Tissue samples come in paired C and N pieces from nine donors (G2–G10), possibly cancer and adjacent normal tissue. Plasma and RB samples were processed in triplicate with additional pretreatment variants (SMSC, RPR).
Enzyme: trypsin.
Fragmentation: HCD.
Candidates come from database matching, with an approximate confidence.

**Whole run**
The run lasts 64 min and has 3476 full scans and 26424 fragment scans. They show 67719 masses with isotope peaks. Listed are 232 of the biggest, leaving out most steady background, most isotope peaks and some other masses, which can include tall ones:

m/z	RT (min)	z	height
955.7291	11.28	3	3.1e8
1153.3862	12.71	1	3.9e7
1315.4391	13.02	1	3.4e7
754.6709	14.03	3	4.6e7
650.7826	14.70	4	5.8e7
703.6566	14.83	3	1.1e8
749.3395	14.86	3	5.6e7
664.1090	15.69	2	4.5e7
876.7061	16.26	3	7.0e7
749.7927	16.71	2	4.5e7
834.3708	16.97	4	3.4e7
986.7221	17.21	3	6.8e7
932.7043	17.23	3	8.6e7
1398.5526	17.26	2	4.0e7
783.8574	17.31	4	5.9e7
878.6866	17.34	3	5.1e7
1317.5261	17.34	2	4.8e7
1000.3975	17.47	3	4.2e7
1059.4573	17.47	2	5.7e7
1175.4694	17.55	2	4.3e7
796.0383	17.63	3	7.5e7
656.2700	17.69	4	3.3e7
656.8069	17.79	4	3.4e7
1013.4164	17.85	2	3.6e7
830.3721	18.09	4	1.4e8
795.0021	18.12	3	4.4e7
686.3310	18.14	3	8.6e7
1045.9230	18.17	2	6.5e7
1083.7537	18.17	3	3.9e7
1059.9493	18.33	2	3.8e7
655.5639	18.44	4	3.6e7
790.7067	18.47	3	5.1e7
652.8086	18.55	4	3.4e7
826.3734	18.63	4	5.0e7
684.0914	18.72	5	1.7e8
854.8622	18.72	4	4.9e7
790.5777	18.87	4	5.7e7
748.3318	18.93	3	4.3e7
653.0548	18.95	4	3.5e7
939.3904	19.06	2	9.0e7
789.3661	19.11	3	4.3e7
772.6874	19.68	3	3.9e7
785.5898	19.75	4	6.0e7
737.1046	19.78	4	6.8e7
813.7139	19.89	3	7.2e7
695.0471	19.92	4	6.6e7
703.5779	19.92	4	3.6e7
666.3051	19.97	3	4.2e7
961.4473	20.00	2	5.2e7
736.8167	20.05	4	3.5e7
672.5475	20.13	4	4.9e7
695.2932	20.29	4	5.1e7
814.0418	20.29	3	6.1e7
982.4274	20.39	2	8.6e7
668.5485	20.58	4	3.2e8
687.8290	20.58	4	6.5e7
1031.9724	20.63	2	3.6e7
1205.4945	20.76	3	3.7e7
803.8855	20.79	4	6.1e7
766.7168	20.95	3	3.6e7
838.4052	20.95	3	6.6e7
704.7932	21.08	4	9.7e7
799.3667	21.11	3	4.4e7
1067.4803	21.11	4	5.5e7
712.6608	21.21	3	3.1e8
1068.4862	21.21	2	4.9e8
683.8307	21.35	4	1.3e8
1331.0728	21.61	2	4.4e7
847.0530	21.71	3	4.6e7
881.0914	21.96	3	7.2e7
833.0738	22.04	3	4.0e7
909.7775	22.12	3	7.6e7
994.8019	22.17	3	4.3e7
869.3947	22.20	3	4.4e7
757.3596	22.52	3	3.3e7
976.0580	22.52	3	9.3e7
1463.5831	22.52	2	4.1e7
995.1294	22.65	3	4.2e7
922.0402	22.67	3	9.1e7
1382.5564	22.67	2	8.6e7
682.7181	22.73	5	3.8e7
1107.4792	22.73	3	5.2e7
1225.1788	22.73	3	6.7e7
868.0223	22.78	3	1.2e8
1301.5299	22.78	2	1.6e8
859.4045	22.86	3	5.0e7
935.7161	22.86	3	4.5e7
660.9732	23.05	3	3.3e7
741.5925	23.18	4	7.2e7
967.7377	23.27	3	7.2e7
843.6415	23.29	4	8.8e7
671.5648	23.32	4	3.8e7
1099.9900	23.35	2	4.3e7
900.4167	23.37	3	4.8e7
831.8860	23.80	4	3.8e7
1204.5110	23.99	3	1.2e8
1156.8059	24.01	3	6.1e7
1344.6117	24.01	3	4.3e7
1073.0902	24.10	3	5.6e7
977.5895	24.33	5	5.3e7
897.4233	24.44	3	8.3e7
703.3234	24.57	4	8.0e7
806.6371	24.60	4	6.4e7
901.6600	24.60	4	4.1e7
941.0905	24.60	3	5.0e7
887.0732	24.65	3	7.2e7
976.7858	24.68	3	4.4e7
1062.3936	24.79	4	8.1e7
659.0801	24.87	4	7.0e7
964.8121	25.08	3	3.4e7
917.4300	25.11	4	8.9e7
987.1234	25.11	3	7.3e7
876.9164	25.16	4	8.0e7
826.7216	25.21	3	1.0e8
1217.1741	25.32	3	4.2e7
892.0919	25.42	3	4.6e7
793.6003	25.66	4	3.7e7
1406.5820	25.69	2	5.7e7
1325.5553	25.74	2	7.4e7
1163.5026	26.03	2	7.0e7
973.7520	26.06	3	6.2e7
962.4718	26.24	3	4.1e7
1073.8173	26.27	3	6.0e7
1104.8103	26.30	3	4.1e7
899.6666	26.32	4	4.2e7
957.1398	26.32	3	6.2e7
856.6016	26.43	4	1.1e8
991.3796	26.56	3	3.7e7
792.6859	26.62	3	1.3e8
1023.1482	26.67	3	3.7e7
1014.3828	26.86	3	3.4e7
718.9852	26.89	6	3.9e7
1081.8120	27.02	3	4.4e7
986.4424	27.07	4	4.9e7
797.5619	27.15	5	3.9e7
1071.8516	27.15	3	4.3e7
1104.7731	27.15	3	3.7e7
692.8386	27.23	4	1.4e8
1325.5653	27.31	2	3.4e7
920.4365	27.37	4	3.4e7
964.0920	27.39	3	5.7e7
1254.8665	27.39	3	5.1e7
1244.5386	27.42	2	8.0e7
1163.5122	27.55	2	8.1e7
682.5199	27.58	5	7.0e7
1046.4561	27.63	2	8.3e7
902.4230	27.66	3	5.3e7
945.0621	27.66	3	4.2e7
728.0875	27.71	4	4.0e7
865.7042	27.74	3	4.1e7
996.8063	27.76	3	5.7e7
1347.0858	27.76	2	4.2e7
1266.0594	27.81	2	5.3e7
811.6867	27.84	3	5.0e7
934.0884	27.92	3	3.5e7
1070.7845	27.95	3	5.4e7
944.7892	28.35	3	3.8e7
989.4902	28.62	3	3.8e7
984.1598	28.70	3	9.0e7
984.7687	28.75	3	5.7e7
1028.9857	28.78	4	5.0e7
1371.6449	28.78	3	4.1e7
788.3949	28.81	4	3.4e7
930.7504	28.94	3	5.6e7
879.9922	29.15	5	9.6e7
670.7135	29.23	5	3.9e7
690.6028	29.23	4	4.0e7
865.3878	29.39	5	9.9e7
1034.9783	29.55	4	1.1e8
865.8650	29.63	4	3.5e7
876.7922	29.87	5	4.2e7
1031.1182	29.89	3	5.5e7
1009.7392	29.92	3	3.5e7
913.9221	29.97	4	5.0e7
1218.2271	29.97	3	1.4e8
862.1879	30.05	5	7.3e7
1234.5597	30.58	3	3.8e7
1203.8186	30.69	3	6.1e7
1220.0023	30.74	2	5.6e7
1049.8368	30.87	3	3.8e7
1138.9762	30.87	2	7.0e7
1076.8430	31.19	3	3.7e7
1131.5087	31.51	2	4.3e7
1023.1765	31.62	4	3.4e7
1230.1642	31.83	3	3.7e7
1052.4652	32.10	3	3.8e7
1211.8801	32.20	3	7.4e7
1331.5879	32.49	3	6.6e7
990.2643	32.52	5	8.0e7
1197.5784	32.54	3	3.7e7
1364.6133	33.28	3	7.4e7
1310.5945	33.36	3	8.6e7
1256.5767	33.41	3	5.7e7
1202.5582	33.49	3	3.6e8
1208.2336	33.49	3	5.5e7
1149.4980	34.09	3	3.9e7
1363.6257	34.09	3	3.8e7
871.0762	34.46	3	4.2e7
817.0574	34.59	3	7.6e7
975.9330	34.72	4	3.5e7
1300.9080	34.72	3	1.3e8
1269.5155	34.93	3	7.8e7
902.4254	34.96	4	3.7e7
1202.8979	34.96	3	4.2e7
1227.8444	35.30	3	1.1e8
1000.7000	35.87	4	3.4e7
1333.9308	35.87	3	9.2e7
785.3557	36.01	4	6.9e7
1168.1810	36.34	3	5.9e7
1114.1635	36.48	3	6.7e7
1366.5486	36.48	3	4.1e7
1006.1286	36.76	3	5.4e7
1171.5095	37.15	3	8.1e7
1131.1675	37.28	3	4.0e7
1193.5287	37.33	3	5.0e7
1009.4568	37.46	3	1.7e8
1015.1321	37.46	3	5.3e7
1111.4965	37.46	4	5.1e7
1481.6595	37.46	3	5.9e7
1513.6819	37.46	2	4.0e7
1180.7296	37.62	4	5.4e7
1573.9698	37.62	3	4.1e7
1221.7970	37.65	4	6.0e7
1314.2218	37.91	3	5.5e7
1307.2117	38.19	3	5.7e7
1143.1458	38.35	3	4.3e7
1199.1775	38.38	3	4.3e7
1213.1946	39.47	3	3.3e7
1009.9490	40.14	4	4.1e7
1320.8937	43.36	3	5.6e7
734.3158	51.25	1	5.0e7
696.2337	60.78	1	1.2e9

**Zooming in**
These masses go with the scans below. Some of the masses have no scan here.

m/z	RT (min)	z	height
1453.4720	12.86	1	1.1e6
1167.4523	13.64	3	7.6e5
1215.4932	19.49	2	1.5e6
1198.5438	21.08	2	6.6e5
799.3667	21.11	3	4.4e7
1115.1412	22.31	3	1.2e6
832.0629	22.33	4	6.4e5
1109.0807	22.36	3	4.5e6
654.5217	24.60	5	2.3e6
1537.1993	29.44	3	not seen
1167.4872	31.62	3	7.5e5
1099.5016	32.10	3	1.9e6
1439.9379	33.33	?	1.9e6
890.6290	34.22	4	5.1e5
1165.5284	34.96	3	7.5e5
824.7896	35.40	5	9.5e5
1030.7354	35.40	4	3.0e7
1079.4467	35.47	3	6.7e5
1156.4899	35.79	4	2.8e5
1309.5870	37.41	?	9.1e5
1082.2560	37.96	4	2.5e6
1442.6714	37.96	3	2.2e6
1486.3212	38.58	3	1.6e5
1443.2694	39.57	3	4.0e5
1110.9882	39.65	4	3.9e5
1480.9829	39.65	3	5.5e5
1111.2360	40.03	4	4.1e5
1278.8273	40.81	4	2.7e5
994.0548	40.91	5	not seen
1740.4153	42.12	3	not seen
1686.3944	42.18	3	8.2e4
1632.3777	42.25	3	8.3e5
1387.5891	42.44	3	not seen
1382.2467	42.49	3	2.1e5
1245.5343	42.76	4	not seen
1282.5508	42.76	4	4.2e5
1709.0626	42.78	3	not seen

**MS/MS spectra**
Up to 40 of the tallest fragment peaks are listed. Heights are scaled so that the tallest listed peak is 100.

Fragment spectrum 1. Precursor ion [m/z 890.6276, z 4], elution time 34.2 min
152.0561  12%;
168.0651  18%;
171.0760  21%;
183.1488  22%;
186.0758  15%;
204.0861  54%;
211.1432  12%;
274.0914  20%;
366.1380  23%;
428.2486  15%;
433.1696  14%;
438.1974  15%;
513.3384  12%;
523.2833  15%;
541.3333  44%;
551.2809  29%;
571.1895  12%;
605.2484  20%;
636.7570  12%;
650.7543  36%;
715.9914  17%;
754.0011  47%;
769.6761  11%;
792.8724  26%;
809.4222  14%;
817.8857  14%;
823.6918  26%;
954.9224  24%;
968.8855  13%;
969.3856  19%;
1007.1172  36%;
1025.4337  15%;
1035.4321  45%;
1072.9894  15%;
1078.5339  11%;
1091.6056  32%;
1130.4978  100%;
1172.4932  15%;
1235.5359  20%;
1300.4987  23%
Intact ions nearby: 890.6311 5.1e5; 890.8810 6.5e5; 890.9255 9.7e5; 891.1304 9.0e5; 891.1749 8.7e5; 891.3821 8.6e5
Sequences that fit:
- GHSEC[Carbamidomethyl]PSGQSC[Carbamidomethyl]IPILDDQC[Carbamidomethyl]FVHPC[Carbamidomethyl]TGVGEC[Carbamidomethyl]R, probability 0.60
Identified fragments:
- 571.19: b_5
- 650.75: b_12++
- 754.00: y_19+++
- 968.89: y_16++
- 969.39: y_16++ M+1
- 1025.43: y_17++
- 1035.43: y_9
- 1130.50: y_19++
- 1172.49: y_10
- 1300.50: b_12

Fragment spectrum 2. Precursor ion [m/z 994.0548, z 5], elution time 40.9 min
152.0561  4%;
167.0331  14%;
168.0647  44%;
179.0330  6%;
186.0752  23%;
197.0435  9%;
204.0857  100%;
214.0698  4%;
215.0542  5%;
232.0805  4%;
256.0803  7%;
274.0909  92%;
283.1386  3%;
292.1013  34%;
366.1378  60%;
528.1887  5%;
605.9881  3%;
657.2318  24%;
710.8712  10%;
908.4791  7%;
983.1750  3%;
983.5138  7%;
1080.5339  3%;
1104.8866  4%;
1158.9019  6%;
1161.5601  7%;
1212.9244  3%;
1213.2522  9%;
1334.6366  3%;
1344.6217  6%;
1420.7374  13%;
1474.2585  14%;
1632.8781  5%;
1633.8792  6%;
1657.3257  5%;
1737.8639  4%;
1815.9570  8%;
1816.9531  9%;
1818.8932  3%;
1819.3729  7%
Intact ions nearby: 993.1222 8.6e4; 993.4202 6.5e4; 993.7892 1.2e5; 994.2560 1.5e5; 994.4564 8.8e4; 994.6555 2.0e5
Sequences that fit: no reliable match

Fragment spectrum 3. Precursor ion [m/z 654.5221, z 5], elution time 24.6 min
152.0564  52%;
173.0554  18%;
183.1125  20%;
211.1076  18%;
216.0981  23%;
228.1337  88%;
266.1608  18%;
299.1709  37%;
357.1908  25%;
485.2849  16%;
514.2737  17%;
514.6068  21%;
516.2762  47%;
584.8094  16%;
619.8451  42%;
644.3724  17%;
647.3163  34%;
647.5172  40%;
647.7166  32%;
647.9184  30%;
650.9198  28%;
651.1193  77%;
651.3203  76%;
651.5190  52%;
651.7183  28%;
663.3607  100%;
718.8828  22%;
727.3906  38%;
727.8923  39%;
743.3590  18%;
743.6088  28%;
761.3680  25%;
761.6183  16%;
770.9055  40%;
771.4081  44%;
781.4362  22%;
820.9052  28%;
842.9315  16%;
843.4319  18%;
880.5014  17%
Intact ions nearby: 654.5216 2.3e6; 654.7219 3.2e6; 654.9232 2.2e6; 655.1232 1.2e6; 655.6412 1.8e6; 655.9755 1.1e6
Sequences that fit:
- LNAPQHPPVDVEDGDGSSQSSSALVHKPSANK, probability 0.90
Identified fragments:
- 173.06: internal-DG
- 211.11: b_2-NH3
- 216.10: internal-SQ
- 228.13: b_2
- 266.16: internal-HK
- 299.17: b_3
- 514.27: y_15+++
- 514.61: y_15+++ M+1
- 516.28: y_5
- 584.81: b_11++
- 619.85: y_12++
- 644.37: y_6
- 650.92: parent-H2O^5
- 651.12: parent-NH3^5
- 651.32: parent-NH3^5 M+1
- 651.52: parent-NH3^5 M+2
- 651.72: parent-NH3^5 M+3
- 663.36: y_13++
- 718.88: y_14-NH3++
- 727.39: y_14++
- 727.89: y_14++ M+1
- 770.91: y_15++
- 771.41: y_15++ M+1
- 781.44: y_7
- 842.93: y_17++
- 843.43: y_17++ M+1
- 880.50: y_8

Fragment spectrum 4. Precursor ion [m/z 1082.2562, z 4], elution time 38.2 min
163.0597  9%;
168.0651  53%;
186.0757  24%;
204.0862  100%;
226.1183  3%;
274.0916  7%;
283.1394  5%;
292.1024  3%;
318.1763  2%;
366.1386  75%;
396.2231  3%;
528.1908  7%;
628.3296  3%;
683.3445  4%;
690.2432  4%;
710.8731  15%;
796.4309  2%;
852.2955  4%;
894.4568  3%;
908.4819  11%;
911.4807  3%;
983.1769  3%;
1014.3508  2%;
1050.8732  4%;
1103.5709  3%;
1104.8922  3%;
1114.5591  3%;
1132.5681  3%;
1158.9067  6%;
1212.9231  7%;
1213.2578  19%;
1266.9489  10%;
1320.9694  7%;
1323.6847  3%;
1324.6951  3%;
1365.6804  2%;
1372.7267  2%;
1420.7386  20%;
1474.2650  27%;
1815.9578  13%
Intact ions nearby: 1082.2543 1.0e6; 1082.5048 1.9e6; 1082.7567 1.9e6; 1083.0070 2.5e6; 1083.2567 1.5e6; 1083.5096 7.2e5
Sequences that fit:
- IADTNITSIPQGLPPSLTELHLDGNK plus an N-glycan near 1582 Da; its composition is open, probability 0.90
Identified fragments:
- 168.07: ox HexNAc-2H2O
- 186.08: ox HexNAc-H2O
- 204.09: ox HexNAc
- 226.12: internal-PQ
- 283.14: internal-PQG
- 318.18: y_3
- 366.14: ox HexHexNAc
- 396.22: internal-IPQG
- 528.19: ox Hex2HexNAc
- 628.33: b_6
- 683.34: y_6
- 710.87: y_13++
- 796.43: y_7
- 908.48: y_17++
- 911.48: b_9-H2O
- 983.18: Y1+++
- 1050.87: Y2+++
- 1104.89: Y3+++
- 1158.91: Y4+++
- 1212.92: Y5+++
- 1213.26: Y5+++ M+1
- 1323.68: y_12
- 1324.70: b_13
- 1372.73: Y0++
- 1420.74: y_13
- 1474.27: Y1++
- 1815.96: y_17

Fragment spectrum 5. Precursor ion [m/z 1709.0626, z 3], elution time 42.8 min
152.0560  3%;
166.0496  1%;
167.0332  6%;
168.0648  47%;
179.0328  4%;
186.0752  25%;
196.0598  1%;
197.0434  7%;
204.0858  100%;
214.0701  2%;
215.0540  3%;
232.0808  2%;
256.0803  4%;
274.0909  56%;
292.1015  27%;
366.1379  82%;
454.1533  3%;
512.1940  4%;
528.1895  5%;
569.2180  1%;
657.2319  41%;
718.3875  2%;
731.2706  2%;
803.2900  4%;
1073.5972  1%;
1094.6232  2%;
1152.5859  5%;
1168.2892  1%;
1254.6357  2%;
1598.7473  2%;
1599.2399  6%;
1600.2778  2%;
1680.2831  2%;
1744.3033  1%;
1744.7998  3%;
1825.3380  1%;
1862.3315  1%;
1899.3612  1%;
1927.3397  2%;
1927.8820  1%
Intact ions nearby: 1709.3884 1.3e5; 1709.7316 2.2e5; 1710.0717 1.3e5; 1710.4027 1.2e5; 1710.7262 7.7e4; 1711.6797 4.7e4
Sequences that fit: no confident match

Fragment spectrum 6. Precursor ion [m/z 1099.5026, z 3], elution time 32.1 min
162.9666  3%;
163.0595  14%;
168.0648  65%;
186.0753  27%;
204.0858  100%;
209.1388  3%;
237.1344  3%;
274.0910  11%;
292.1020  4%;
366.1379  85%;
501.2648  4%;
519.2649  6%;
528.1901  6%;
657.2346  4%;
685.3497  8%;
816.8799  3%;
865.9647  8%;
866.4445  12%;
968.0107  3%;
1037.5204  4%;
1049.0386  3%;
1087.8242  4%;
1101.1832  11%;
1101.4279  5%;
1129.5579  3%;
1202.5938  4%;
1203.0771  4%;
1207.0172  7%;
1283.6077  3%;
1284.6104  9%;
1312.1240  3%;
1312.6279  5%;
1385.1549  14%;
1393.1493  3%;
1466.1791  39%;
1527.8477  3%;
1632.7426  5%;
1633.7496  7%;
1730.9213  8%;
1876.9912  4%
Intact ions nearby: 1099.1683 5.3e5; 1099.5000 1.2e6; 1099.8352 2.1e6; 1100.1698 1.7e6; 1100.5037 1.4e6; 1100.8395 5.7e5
Sequences that fit: no peptide assigned

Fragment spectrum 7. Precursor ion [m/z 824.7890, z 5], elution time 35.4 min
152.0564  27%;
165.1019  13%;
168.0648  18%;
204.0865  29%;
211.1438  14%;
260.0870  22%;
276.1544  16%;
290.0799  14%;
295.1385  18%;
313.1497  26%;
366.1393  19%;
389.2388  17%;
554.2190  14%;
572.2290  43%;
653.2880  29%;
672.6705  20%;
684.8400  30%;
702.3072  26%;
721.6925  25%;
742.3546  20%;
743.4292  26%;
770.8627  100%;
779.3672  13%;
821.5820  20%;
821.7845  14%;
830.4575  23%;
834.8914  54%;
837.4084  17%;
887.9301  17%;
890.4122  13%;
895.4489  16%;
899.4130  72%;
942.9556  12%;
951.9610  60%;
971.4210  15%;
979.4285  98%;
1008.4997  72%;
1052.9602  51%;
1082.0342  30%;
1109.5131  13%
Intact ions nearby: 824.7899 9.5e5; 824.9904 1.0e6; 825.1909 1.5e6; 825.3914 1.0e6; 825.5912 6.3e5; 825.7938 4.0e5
Sequences that fit:
- SGDPSQPLLPQHSSLETQLFC[Carbamidomethyl]EQGDGGTEGHSPSGILEK, probability 0.90
Identified fragments:
- 211.14: internal-PL
- 260.09: b_3
- 276.15: y_2
- 290.08: internal-C[Carbamidomethyl]E
- 295.14: internal-PSQ-H2O
- 313.15: internal-PSQ
- 389.24: y_3
- 554.22: b_6-H2O
- 572.23: b_6
- 653.29: y_19+++
- 684.84: y_14++
- 702.31: y_20+++
- 742.35: y_15++
- 743.43: y_7
- 770.86: y_16++
- 830.46: y_8
- 834.89: y_17++
- 837.41: b_16++
- 887.93: b_17++
- 890.41: y_18-H2O++
- 895.45: b_9
- 899.41: y_18++
- 942.96: b_18-H2O++
- 951.96: b_18++
- 979.43: y_19++
- 1008.50: b_19++
- 1052.96: y_20++
- 1082.03: b_20++
- 1109.51: y_21++

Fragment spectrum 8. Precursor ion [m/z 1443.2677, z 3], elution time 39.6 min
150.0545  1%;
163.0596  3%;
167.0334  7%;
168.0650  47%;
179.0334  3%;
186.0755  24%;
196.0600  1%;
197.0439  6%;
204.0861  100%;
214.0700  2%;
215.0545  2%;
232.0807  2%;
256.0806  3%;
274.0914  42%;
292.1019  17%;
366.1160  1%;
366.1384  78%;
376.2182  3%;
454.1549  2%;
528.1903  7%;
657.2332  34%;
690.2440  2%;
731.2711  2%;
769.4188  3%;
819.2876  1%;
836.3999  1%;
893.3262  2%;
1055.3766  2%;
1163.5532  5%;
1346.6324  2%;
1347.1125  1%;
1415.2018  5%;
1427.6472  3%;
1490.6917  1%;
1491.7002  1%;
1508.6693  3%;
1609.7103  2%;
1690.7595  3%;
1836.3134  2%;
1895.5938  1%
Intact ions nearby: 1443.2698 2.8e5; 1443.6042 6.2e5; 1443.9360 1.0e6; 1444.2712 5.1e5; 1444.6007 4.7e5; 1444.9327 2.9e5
Sequences that fit: unknown

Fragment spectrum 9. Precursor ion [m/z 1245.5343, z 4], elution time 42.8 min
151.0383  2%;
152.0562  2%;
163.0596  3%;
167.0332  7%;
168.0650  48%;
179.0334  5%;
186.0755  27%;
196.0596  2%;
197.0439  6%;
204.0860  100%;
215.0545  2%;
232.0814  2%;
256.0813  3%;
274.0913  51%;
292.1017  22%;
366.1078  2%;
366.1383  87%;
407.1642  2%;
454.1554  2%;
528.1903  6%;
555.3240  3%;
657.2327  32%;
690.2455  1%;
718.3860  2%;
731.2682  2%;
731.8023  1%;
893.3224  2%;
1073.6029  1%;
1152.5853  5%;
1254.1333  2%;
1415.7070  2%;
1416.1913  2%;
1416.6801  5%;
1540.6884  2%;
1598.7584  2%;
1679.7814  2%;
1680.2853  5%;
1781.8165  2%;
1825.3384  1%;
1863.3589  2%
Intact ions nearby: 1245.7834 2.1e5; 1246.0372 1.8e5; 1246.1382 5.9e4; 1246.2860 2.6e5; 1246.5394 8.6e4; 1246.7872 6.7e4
Sequences that fit: no peptide assigned

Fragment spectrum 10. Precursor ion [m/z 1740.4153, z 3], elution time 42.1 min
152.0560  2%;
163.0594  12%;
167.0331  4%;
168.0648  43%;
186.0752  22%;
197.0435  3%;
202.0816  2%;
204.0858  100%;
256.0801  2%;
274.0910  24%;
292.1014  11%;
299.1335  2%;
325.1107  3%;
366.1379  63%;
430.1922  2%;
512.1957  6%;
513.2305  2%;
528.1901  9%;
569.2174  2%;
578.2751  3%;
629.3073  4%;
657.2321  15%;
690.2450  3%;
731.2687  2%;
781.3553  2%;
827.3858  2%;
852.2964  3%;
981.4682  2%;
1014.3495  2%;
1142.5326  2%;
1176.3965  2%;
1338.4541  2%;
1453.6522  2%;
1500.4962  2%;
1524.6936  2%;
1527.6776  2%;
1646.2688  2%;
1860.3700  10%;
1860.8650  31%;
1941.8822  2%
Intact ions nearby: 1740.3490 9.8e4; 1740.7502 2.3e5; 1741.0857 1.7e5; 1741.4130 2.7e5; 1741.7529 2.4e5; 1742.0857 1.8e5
Sequences that fit: unknown

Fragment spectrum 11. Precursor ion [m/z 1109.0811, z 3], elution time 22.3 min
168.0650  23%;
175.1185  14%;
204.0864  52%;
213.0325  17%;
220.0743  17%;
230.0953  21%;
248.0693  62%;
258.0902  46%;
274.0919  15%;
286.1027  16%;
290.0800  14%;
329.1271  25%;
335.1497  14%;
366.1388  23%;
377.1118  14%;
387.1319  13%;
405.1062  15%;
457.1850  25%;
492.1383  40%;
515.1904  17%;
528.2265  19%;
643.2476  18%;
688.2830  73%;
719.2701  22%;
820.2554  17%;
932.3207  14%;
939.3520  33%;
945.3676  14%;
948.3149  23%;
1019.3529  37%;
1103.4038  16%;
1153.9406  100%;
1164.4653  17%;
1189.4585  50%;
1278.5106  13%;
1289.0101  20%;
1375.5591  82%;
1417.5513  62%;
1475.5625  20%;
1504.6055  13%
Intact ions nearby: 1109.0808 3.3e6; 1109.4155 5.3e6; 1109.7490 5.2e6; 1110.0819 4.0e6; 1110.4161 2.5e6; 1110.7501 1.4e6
Sequences that fit:
- SC[Carbamidomethyl]EDPC[Carbamidomethyl]AQAPC[Carbamidomethyl]EQQC[Carbamidomethyl]EPGGPQGYSC[Carbamidomethyl]HC[Carbamidomethyl]R, probability 0.99
Identified fragments:
- 175.12: y_1
- 220.07: a_2
- 230.10: internal-PC[Carbamidomethyl]-CO
- 248.07: b_2
- 258.09: internal-PC[Carbamidomethyl]
- 290.08: internal-C[Carbamidomethyl]E
- 329.13: internal-PC[Carbamidomethyl]A
- 335.15: y_2
- 377.11: b_3
- 387.13: internal-PC[Carbamidomethyl]E
- 405.11: internal-C[Carbamidomethyl]ED
- 457.19: internal-PC[Carbamidomethyl]AQ
- 492.14: b_4
- 515.19: internal-PC[Carbamidomethyl]EQ
- 643.25: internal-PC[Carbamidomethyl]EQQ
- 688.28: y_12++
- 719.27: y_5
- 820.26: b_7
- 939.35: y_7
- 948.31: b_8
- 1019.35: b_9
- 1103.40: parent-NH3+++
- 1153.94: y_19++
- 1164.47: y_9
- 1189.46: y_20++
- 1278.51: y_11
- 1289.01: y_22++
- 1375.56: y_12
- 1417.55: y_24++
- 1504.61: y_13

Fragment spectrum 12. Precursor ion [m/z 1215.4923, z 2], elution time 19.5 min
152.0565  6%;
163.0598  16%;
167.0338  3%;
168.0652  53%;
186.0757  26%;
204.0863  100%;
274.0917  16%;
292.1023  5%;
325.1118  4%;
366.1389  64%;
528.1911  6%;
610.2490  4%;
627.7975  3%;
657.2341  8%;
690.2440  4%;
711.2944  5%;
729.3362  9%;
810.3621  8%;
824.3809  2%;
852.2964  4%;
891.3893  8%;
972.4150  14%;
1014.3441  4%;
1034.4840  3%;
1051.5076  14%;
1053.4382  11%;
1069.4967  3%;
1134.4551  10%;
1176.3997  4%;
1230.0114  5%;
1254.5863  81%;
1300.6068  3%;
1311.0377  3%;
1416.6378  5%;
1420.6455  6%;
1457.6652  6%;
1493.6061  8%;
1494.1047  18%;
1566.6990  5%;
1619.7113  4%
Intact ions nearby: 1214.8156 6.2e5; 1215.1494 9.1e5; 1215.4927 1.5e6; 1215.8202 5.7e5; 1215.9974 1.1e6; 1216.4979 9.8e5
Sequences that fit:
- LNITC[Carbamidomethyl]ESSK, glycosylated (about 1378 Da of glycan, composition uncertain), probability 0.90
Identified fragments:
- 168.07: ox HexNAc-2H2O
- 186.08: ox HexNAc-H2O
- 204.09: ox HexNAc
- 366.14: ox HexHexNAc
- 528.19: ox Hex2HexNAc
- 610.25: y_5
- 627.80: Y1++
- 711.29: y_6
- 729.34: Y2++
- 810.36: Y3++
- 824.38: y_7
- 891.39: Y4++
- 972.42: Y5++
- 1051.51: Y0
- 1254.59: Y1
- 1457.67: Y2
- 1619.71: Y3

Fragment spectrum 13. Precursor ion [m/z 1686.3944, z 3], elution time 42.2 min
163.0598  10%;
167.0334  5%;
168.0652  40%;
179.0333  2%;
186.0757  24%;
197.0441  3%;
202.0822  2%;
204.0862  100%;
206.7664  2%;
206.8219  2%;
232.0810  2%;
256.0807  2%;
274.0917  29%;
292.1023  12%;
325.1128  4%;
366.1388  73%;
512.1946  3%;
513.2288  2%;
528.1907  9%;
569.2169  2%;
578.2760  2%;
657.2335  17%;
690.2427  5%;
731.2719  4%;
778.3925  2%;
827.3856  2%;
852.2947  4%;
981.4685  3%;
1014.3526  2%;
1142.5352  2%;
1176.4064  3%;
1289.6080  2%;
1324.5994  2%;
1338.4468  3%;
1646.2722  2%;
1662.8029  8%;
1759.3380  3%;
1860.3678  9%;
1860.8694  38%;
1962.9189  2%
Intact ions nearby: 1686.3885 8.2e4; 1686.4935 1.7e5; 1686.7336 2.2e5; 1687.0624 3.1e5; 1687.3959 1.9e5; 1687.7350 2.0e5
Sequences that fit: unidentified

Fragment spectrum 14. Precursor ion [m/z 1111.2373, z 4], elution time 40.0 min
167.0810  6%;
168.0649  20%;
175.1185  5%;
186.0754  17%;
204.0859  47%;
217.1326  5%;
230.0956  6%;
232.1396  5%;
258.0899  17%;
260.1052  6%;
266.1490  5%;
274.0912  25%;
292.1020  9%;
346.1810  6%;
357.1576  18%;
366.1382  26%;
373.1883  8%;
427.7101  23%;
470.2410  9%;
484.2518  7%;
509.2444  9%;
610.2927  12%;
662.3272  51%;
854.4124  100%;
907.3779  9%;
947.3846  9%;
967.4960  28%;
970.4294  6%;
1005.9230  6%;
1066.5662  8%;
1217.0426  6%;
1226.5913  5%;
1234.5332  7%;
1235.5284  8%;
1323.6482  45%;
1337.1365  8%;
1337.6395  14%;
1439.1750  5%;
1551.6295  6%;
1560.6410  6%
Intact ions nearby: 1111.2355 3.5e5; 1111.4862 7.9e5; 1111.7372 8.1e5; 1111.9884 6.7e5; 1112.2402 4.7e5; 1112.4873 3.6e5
Sequences that fit:
- QMLC[Carbamidomethyl]TC[Carbamidomethyl]LGNGVSC[Carbamidomethyl]QETAVTQTYGGNSN[Deamidated]GEPC[Carbamidomethyl]VLPFTYNGR, probability 0.65
- QMLC[Carbamidomethyl]TC[Carbamidomethyl]LGNGVSC[Carbamidomethyl]QETAVTQTYGGN[Deamidated]SNGEPC[Carbamidomethyl]VLPFTYNGR, probability 0.15
Identified fragments for the leading candidate:
- 175.12: y_1
- 230.10: internal-PC[Carbamidomethyl]-CO
- 232.14: y_2
- 258.09: internal-PC[Carbamidomethyl]
- 260.11: b_2
- 346.18: y_3
- 357.16: internal-PC[Carbamidomethyl]V
- 373.19: b_3
- 427.71: y_7++
- 470.24: internal-PC[Carbamidomethyl]VL
- 484.25: y_8++
- 509.24: y_4
- 610.29: y_5
- 662.33: y_11++
- 854.41: y_7
- 907.38: b_7
- 967.50: y_8
- 970.43: y_18++
- 1066.57: y_9
- 1217.04: y_22++
- 1226.59: y_10
- 1234.53: b_11
- 1235.53: b_11 M+1
- 1323.65: y_11

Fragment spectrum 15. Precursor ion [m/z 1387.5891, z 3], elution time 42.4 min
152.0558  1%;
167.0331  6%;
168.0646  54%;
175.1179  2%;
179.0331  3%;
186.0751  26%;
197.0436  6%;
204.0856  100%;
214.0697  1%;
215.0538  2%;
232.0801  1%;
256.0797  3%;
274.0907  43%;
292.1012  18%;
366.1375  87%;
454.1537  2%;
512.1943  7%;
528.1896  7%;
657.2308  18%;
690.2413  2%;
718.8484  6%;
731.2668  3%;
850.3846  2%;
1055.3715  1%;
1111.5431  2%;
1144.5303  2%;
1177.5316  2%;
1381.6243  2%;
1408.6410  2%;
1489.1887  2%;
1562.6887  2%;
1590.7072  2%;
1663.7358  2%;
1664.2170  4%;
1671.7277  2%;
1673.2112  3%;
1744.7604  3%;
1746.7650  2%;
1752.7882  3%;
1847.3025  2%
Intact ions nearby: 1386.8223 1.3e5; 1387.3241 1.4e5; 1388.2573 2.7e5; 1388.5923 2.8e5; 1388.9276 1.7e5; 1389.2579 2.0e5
Sequences that fit: no confident match

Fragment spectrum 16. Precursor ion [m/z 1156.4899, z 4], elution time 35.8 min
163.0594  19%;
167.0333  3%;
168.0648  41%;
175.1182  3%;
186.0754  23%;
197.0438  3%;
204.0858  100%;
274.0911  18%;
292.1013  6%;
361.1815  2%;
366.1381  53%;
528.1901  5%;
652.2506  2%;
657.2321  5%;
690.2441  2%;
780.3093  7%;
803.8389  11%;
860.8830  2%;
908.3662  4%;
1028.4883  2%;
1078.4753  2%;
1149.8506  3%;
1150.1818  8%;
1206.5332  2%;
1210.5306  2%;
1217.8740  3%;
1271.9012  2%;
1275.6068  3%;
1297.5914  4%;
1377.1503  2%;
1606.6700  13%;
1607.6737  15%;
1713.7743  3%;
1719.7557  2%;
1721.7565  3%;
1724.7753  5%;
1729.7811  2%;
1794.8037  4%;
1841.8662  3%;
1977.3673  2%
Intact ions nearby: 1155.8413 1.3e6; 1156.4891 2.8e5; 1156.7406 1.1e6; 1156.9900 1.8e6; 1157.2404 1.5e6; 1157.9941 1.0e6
Sequences that fit: not identified

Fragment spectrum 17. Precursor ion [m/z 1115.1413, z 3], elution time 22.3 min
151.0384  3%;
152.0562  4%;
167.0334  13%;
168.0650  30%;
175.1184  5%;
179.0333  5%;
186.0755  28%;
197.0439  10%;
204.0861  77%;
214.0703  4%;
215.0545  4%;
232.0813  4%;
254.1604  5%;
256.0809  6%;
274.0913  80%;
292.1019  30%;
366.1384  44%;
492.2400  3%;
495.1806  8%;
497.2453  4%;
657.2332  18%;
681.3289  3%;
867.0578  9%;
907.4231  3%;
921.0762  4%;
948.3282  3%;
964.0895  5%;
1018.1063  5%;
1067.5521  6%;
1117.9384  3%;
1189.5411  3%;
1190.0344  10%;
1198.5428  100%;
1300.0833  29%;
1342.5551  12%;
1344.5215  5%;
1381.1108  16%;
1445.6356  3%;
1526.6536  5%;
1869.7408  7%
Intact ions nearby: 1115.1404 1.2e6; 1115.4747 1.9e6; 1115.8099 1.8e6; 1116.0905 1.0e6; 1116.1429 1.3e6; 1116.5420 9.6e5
Sequences that fit: no confident match

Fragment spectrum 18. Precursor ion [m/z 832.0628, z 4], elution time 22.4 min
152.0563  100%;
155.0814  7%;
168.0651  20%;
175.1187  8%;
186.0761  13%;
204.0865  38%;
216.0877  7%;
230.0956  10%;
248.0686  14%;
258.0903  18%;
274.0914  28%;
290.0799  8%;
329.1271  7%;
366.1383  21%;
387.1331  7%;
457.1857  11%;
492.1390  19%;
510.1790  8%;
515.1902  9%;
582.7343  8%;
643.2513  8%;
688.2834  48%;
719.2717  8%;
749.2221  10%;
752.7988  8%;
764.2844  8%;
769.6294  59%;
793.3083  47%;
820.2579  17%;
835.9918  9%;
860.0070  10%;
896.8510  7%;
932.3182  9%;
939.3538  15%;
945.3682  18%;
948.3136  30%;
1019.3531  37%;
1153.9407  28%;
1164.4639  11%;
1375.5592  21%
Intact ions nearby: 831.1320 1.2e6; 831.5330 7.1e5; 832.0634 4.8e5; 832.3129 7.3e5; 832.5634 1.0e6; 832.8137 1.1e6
Same neutral mass as scan 11, at another charge and at about the same time. Shared peaks include that scan's b_9, y_1, y_5, y_7, y_9, y_12, y_12++ and y_19++.
Sequences that fit:
- SC[Carbamidomethyl]EDPC[Carbamidomethyl]AQAPC[Carbamidomethyl]EQQC[Carbamidomethyl]EPGGPQGYSC[Carbamidomethyl]HC[Carbamidomethyl]R, probability 0.90
Identified fragments:
- 155.08: internal-PG
- 175.12: y_1
- 230.10: internal-PC[Carbamidomethyl]-CO
- 248.07: b_2
- 258.09: internal-PC[Carbamidomethyl]
- 290.08: internal-C[Carbamidomethyl]E
- 329.13: internal-PC[Carbamidomethyl]A
- 387.13: internal-PC[Carbamidomethyl]E
- 457.19: internal-PC[Carbamidomethyl]AQ
- 492.14: b_4
- 515.19: internal-PC[Carbamidomethyl]EQ
- 582.73: y_9++
- 643.25: internal-PC[Carbamidomethyl]EQQ
- 688.28: y_12++
- 719.27: y_5
- 749.22: b_6
- 752.80: y_13++
- 769.63: y_19+++
- 793.31: y_20+++
- 820.26: b_7
- 835.99: y_21+++
- 896.85: y_15++
- 939.35: y_7
- 945.37: y_24+++
- 948.31: b_8
- 1019.35: b_9
- 1153.94: y_19++
- 1164.46: y_9
- 1375.56: y_12

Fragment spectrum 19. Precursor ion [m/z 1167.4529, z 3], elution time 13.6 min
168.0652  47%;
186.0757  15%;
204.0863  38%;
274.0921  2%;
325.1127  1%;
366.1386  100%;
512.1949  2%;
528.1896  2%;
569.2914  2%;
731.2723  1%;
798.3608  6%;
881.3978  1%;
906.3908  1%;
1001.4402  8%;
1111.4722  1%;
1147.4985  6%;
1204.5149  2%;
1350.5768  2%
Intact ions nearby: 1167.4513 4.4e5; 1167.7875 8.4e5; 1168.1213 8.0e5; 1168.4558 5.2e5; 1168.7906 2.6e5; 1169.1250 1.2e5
Sequences that fit: none found

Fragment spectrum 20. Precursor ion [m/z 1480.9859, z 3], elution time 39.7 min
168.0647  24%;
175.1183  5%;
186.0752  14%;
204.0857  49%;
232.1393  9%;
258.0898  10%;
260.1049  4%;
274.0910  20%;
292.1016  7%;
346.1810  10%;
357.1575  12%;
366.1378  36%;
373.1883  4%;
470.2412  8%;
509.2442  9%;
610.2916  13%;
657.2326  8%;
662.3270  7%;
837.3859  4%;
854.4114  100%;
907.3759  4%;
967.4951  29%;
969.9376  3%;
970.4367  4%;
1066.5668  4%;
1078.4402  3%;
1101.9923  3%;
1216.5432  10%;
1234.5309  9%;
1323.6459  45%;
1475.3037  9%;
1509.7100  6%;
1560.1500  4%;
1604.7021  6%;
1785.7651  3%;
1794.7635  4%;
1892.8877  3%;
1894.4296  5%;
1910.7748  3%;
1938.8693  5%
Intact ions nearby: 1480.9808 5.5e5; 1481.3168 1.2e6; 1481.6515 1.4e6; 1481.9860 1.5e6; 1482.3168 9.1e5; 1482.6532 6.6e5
Sequences that fit:
- QMLC[Carbamidomethyl]TC[Carbamidomethyl]LGNGVSC[Carbamidomethyl]QETAVTQTYGGNSNGEPC[Carbamidomethyl]VLPFTYNGR, probability 0.90
Identified fragments:
- 175.12: y_1
- 232.14: y_2
- 258.09: internal-PC[Carbamidomethyl]
- 260.10: b_2
- 346.18: y_3
- 357.16: internal-PC[Carbamidomethyl]V
- 373.19: b_3
- 470.24: internal-PC[Carbamidomethyl]VL
- 509.24: y_4
- 610.29: y_5
- 662.33: y_11++
- 837.39: y_7-NH3
- 854.41: y_7
- 907.38: b_7
- 967.50: y_8
- 969.94: y_18++
- 970.44: y_18++ M+1
- 1066.57: y_9
- 1078.44: b_9
- 1101.99: y_20++
- 1216.54: y_22++
- 1234.53: b_11
- 1323.65: y_11
- 1475.30: parent-NH3+++
- 1509.71: y_13
- 1910.77: b_17
- 1938.87: y_18

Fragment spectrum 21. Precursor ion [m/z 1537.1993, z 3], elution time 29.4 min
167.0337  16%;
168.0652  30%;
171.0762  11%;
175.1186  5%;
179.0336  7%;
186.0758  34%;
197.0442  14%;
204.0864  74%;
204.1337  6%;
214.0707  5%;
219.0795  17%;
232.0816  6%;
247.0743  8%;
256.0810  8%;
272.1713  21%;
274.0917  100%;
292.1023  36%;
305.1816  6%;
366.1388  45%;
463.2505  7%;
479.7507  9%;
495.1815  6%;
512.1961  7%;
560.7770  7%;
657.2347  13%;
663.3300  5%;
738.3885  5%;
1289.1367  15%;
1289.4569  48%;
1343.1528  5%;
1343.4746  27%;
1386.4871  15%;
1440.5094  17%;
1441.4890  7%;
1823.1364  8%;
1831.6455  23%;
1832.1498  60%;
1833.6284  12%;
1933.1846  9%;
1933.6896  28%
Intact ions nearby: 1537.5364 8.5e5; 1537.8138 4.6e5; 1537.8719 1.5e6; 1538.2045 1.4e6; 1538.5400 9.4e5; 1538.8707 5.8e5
Sequences that fit: unknown

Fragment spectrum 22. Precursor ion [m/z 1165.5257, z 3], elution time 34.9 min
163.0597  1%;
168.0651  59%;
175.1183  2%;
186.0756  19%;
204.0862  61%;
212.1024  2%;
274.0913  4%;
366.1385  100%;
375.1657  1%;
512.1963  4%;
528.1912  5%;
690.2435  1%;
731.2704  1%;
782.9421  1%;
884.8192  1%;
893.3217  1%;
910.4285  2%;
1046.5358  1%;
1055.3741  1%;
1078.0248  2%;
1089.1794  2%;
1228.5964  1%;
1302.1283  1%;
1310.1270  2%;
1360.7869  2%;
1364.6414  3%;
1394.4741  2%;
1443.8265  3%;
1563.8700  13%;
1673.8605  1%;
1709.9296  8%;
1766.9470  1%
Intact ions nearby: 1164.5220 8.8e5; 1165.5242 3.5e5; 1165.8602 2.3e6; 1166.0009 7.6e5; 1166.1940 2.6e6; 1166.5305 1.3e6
Sequences that fit: no reliable match

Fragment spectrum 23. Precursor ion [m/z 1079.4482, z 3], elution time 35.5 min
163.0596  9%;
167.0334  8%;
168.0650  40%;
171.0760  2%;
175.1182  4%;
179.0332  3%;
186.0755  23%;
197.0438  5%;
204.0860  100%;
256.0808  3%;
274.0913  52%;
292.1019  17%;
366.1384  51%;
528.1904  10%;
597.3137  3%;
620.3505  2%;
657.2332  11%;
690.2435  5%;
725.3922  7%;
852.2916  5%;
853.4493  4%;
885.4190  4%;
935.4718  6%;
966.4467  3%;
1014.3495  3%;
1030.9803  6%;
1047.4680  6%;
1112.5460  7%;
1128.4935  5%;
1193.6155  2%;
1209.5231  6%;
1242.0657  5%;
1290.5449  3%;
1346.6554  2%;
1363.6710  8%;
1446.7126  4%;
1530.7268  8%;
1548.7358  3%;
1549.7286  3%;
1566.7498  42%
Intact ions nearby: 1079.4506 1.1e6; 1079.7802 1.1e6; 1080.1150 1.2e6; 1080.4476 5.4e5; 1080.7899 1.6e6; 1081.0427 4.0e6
Sequences that fit:
- N[Glycan:HexNAc3Hex6NeuAc1]NTVWEFANIR, probability 0.90
Identified fragments:
- 168.07: ox HexNAc-2H2O
- 175.12: y_1
- 186.08: ox HexNAc-H2O
- 204.09: ox HexNAc
- 274.09: ox NeuAc-H2O
- 292.10: ox NeuAc
- 366.14: ox HexHexNAc
- 528.19: ox Hex2HexNAc
- 620.35: y_5
- 657.23: ox HexHexNAcNeuAc
- 885.42: Y2++
- 935.47: y_7
- 966.45: Y3++
- 1047.47: Y4++
- 1128.49: Y5++
- 1363.67: Y0
- 1566.75: Y1

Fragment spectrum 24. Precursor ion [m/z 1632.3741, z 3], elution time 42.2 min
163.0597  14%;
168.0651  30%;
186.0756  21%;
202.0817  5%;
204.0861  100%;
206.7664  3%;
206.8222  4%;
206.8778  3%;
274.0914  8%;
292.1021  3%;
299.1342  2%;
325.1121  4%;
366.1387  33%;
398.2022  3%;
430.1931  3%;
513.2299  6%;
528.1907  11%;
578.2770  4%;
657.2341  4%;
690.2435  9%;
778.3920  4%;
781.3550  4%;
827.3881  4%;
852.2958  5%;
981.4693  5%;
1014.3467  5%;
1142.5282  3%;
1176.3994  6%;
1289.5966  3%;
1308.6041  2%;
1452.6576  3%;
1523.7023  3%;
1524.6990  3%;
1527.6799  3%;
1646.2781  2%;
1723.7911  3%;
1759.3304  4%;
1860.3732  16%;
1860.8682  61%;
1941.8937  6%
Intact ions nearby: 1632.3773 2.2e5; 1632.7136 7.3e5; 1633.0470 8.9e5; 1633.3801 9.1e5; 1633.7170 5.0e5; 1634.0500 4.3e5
Sequences that fit: unknown

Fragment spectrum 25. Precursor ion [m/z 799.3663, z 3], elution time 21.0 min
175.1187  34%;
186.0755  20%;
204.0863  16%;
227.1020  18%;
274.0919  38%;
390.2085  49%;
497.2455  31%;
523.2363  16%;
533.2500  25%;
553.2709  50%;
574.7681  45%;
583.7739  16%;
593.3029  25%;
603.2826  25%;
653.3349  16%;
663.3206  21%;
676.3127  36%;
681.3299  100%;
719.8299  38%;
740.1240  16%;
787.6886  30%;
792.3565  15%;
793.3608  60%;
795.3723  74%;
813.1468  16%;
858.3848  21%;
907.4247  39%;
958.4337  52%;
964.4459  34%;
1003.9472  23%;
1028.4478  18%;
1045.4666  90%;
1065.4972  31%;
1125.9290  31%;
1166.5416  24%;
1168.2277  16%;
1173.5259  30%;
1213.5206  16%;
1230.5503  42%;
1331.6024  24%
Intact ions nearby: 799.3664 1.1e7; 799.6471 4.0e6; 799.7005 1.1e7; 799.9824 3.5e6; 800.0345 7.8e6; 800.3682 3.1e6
Sequences that fit:
- RPGGEPSPEGTTGQSYNQYSQR, probability 0.99
Identified fragments:
- 175.12: y_1
- 227.10: internal-EP
- 390.21: y_3
- 497.25: b_5
- 523.24: y_8++
- 533.25: b_11++
- 553.27: y_4
- 574.77: b_12-H2O++
- 583.77: b_12++
- 603.28: b_13-H2O++
- 653.33: a_7
- 663.32: b_7-H2O
- 676.31: b_14++
- 681.33: b_7
- 719.83: b_15++
- 792.36: b_16-H2O++
- 793.36: parent-H2O+++
- 795.37: y_6
- 858.38: b_17++
- 907.42: b_9
- 958.43: y_7
- 964.45: b_10
- 1003.95: b_19++
- 1028.45: y_8-NH3
- 1045.47: y_8
- 1065.50: b_11
- 1166.54: b_12
- 1173.53: y_9
- 1213.52: y_10-NH3
- 1230.55: y_10
- 1331.60: y_11

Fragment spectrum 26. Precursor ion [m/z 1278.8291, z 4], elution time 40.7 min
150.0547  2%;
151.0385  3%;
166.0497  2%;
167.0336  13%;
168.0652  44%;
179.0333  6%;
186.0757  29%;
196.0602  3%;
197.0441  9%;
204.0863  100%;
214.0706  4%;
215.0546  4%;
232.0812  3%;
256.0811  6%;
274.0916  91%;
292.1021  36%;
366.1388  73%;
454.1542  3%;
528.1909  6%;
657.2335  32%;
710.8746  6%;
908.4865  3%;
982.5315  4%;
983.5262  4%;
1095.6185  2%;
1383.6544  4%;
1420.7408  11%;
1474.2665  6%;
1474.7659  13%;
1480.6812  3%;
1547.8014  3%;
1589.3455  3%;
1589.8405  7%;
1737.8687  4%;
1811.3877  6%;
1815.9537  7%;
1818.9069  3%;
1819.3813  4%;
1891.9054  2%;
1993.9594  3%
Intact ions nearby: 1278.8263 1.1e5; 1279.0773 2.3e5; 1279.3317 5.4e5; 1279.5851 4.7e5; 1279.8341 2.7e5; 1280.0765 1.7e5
Sequences that fit: unassigned

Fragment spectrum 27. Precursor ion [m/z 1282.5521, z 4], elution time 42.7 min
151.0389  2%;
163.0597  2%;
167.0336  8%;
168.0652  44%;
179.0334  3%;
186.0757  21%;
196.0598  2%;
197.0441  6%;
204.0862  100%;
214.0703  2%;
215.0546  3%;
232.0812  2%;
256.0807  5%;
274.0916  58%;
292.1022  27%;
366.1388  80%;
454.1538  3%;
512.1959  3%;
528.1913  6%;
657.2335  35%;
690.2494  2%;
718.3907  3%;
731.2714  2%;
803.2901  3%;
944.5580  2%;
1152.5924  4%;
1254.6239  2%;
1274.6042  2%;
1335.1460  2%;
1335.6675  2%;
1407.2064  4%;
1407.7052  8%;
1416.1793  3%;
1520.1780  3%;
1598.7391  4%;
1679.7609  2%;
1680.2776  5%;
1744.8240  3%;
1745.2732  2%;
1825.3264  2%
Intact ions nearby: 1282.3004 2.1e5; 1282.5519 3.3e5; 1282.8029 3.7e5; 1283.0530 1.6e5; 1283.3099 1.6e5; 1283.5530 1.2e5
Sequences that fit: none found

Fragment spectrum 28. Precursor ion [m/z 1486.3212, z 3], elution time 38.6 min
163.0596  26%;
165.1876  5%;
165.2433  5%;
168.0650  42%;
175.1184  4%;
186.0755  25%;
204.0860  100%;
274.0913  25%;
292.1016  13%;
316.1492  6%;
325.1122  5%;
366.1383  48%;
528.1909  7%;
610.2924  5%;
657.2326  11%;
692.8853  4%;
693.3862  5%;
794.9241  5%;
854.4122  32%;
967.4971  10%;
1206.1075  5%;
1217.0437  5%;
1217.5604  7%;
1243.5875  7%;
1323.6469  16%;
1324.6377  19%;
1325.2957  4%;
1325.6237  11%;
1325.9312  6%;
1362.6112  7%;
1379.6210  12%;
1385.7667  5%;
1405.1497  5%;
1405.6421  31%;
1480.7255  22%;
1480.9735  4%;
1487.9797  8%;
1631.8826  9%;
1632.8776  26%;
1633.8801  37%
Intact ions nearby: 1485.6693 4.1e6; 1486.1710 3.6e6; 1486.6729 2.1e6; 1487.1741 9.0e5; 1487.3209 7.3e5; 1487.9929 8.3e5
Relative to scan 20, the neutral mass is about 16.01 Da heavier. Recurring here: scan 20's y_1, y_5, y_7, y_8 and y_11.
Sequences that fit:
- QM[Oxidation]LC[Carbamidomethyl]TC[Carbamidomethyl]LGNGVSC[Carbamidomethyl]QETAVTQTYGGNSNGEPC[Carbamidomethyl]VLPFTYNGR, probability 0.60
Identified fragments:
- 175.12: y_1
- 610.29: y_5
- 854.41: y_7
- 967.50: y_8
- 1323.65: y_11

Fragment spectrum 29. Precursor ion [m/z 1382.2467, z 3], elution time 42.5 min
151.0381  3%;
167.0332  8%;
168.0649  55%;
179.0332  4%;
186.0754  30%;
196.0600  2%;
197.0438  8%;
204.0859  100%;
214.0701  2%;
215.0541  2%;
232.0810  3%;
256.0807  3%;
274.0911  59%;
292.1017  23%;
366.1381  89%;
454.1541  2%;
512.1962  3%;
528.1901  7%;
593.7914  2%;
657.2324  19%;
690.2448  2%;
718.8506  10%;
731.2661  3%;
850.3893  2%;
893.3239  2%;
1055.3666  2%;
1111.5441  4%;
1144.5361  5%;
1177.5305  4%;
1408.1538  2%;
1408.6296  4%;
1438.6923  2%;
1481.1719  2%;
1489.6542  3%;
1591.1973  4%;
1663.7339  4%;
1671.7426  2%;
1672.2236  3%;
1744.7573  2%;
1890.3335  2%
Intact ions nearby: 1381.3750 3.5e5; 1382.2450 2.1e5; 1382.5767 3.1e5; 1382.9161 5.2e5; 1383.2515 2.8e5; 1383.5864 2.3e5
Sequences that fit: unassigned

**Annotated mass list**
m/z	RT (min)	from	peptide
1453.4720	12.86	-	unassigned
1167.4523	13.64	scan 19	unassigned
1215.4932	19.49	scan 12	LNITC[Carbamidomethyl]ESSK carrying about 1378 Da of N-glycan of unsettled composition
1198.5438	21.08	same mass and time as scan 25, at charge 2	RPGGEPSPEGTTGQSYNQYSQR
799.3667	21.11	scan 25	RPGGEPSPEGTTGQSYNQYSQR
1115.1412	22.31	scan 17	unassigned
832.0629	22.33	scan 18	SC[Carbamidomethyl]EDPC[Carbamidomethyl]AQAPC[Carbamidomethyl]EQQC[Carbamidomethyl]EPGGPQGYSC[Carbamidomethyl]HC[Carbamidomethyl]R
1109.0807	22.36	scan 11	SC[Carbamidomethyl]EDPC[Carbamidomethyl]AQAPC[Carbamidomethyl]EQQC[Carbamidomethyl]EPGGPQGYSC[Carbamidomethyl]HC[Carbamidomethyl]R
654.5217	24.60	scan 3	LNAPQHPPVDVEDGDGSSQSSSALVHKPSANK
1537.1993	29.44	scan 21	unassigned
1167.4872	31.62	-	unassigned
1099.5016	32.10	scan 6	unassigned
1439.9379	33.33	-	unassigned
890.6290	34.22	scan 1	GHSEC[Carbamidomethyl]PSGQSC[Carbamidomethyl]IPILDDQC[Carbamidomethyl]FVHPC[Carbamidomethyl]TGVGEC[Carbamidomethyl]R (uncertain)
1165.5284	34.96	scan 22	unassigned
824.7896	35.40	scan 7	SGDPSQPLLPQHSSLETQLFC[Carbamidomethyl]EQGDGGTEGHSPSGILEK
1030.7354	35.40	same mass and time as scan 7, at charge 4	SGDPSQPLLPQHSSLETQLFC[Carbamidomethyl]EQGDGGTEGHSPSGILEK
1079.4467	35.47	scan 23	N[Glycan:HexNAc3Hex6NeuAc1]NTVWEFANIR
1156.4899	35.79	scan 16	unassigned
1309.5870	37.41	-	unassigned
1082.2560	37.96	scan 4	IADTNITSIPQGLPPSLTELHLDGNK, glycosylated (about 1582 Da of glycan, composition uncertain)
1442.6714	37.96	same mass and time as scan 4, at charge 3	IADTNITSIPQGLPPSLTELHLDGNK, glycosylated (about 1582 Da of glycan, composition uncertain)
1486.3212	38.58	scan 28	QM[Oxidation]LC[Carbamidomethyl]TC[Carbamidomethyl]LGNGVSC[Carbamidomethyl]QETAVTQTYGGNSNGEPC[Carbamidomethyl]VLPFTYNGR (uncertain)
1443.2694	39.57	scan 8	unassigned
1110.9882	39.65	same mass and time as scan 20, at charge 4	QMLC[Carbamidomethyl]TC[Carbamidomethyl]LGNGVSC[Carbamidomethyl]QETAVTQTYGGNSNGEPC[Carbamidomethyl]VLPFTYNGR
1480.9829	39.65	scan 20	QMLC[Carbamidomethyl]TC[Carbamidomethyl]LGNGVSC[Carbamidomethyl]QETAVTQTYGGNSNGEPC[Carbamidomethyl]VLPFTYNGR
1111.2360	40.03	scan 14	QMLC[Carbamidomethyl]TC[Carbamidomethyl]LGNGVSC[Carbamidomethyl]QETAVTQTYGGNSN[Deamidated]GEPC[Carbamidomethyl]VLPFTYNGR (uncertain)
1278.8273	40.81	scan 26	unassigned
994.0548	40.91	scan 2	unassigned
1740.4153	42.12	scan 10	unassigned
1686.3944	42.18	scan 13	unassigned
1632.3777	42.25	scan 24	unassigned
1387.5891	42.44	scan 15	unassigned
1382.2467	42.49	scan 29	unassigned
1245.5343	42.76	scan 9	unassigned
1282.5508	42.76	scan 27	unassigned
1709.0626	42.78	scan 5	unassigned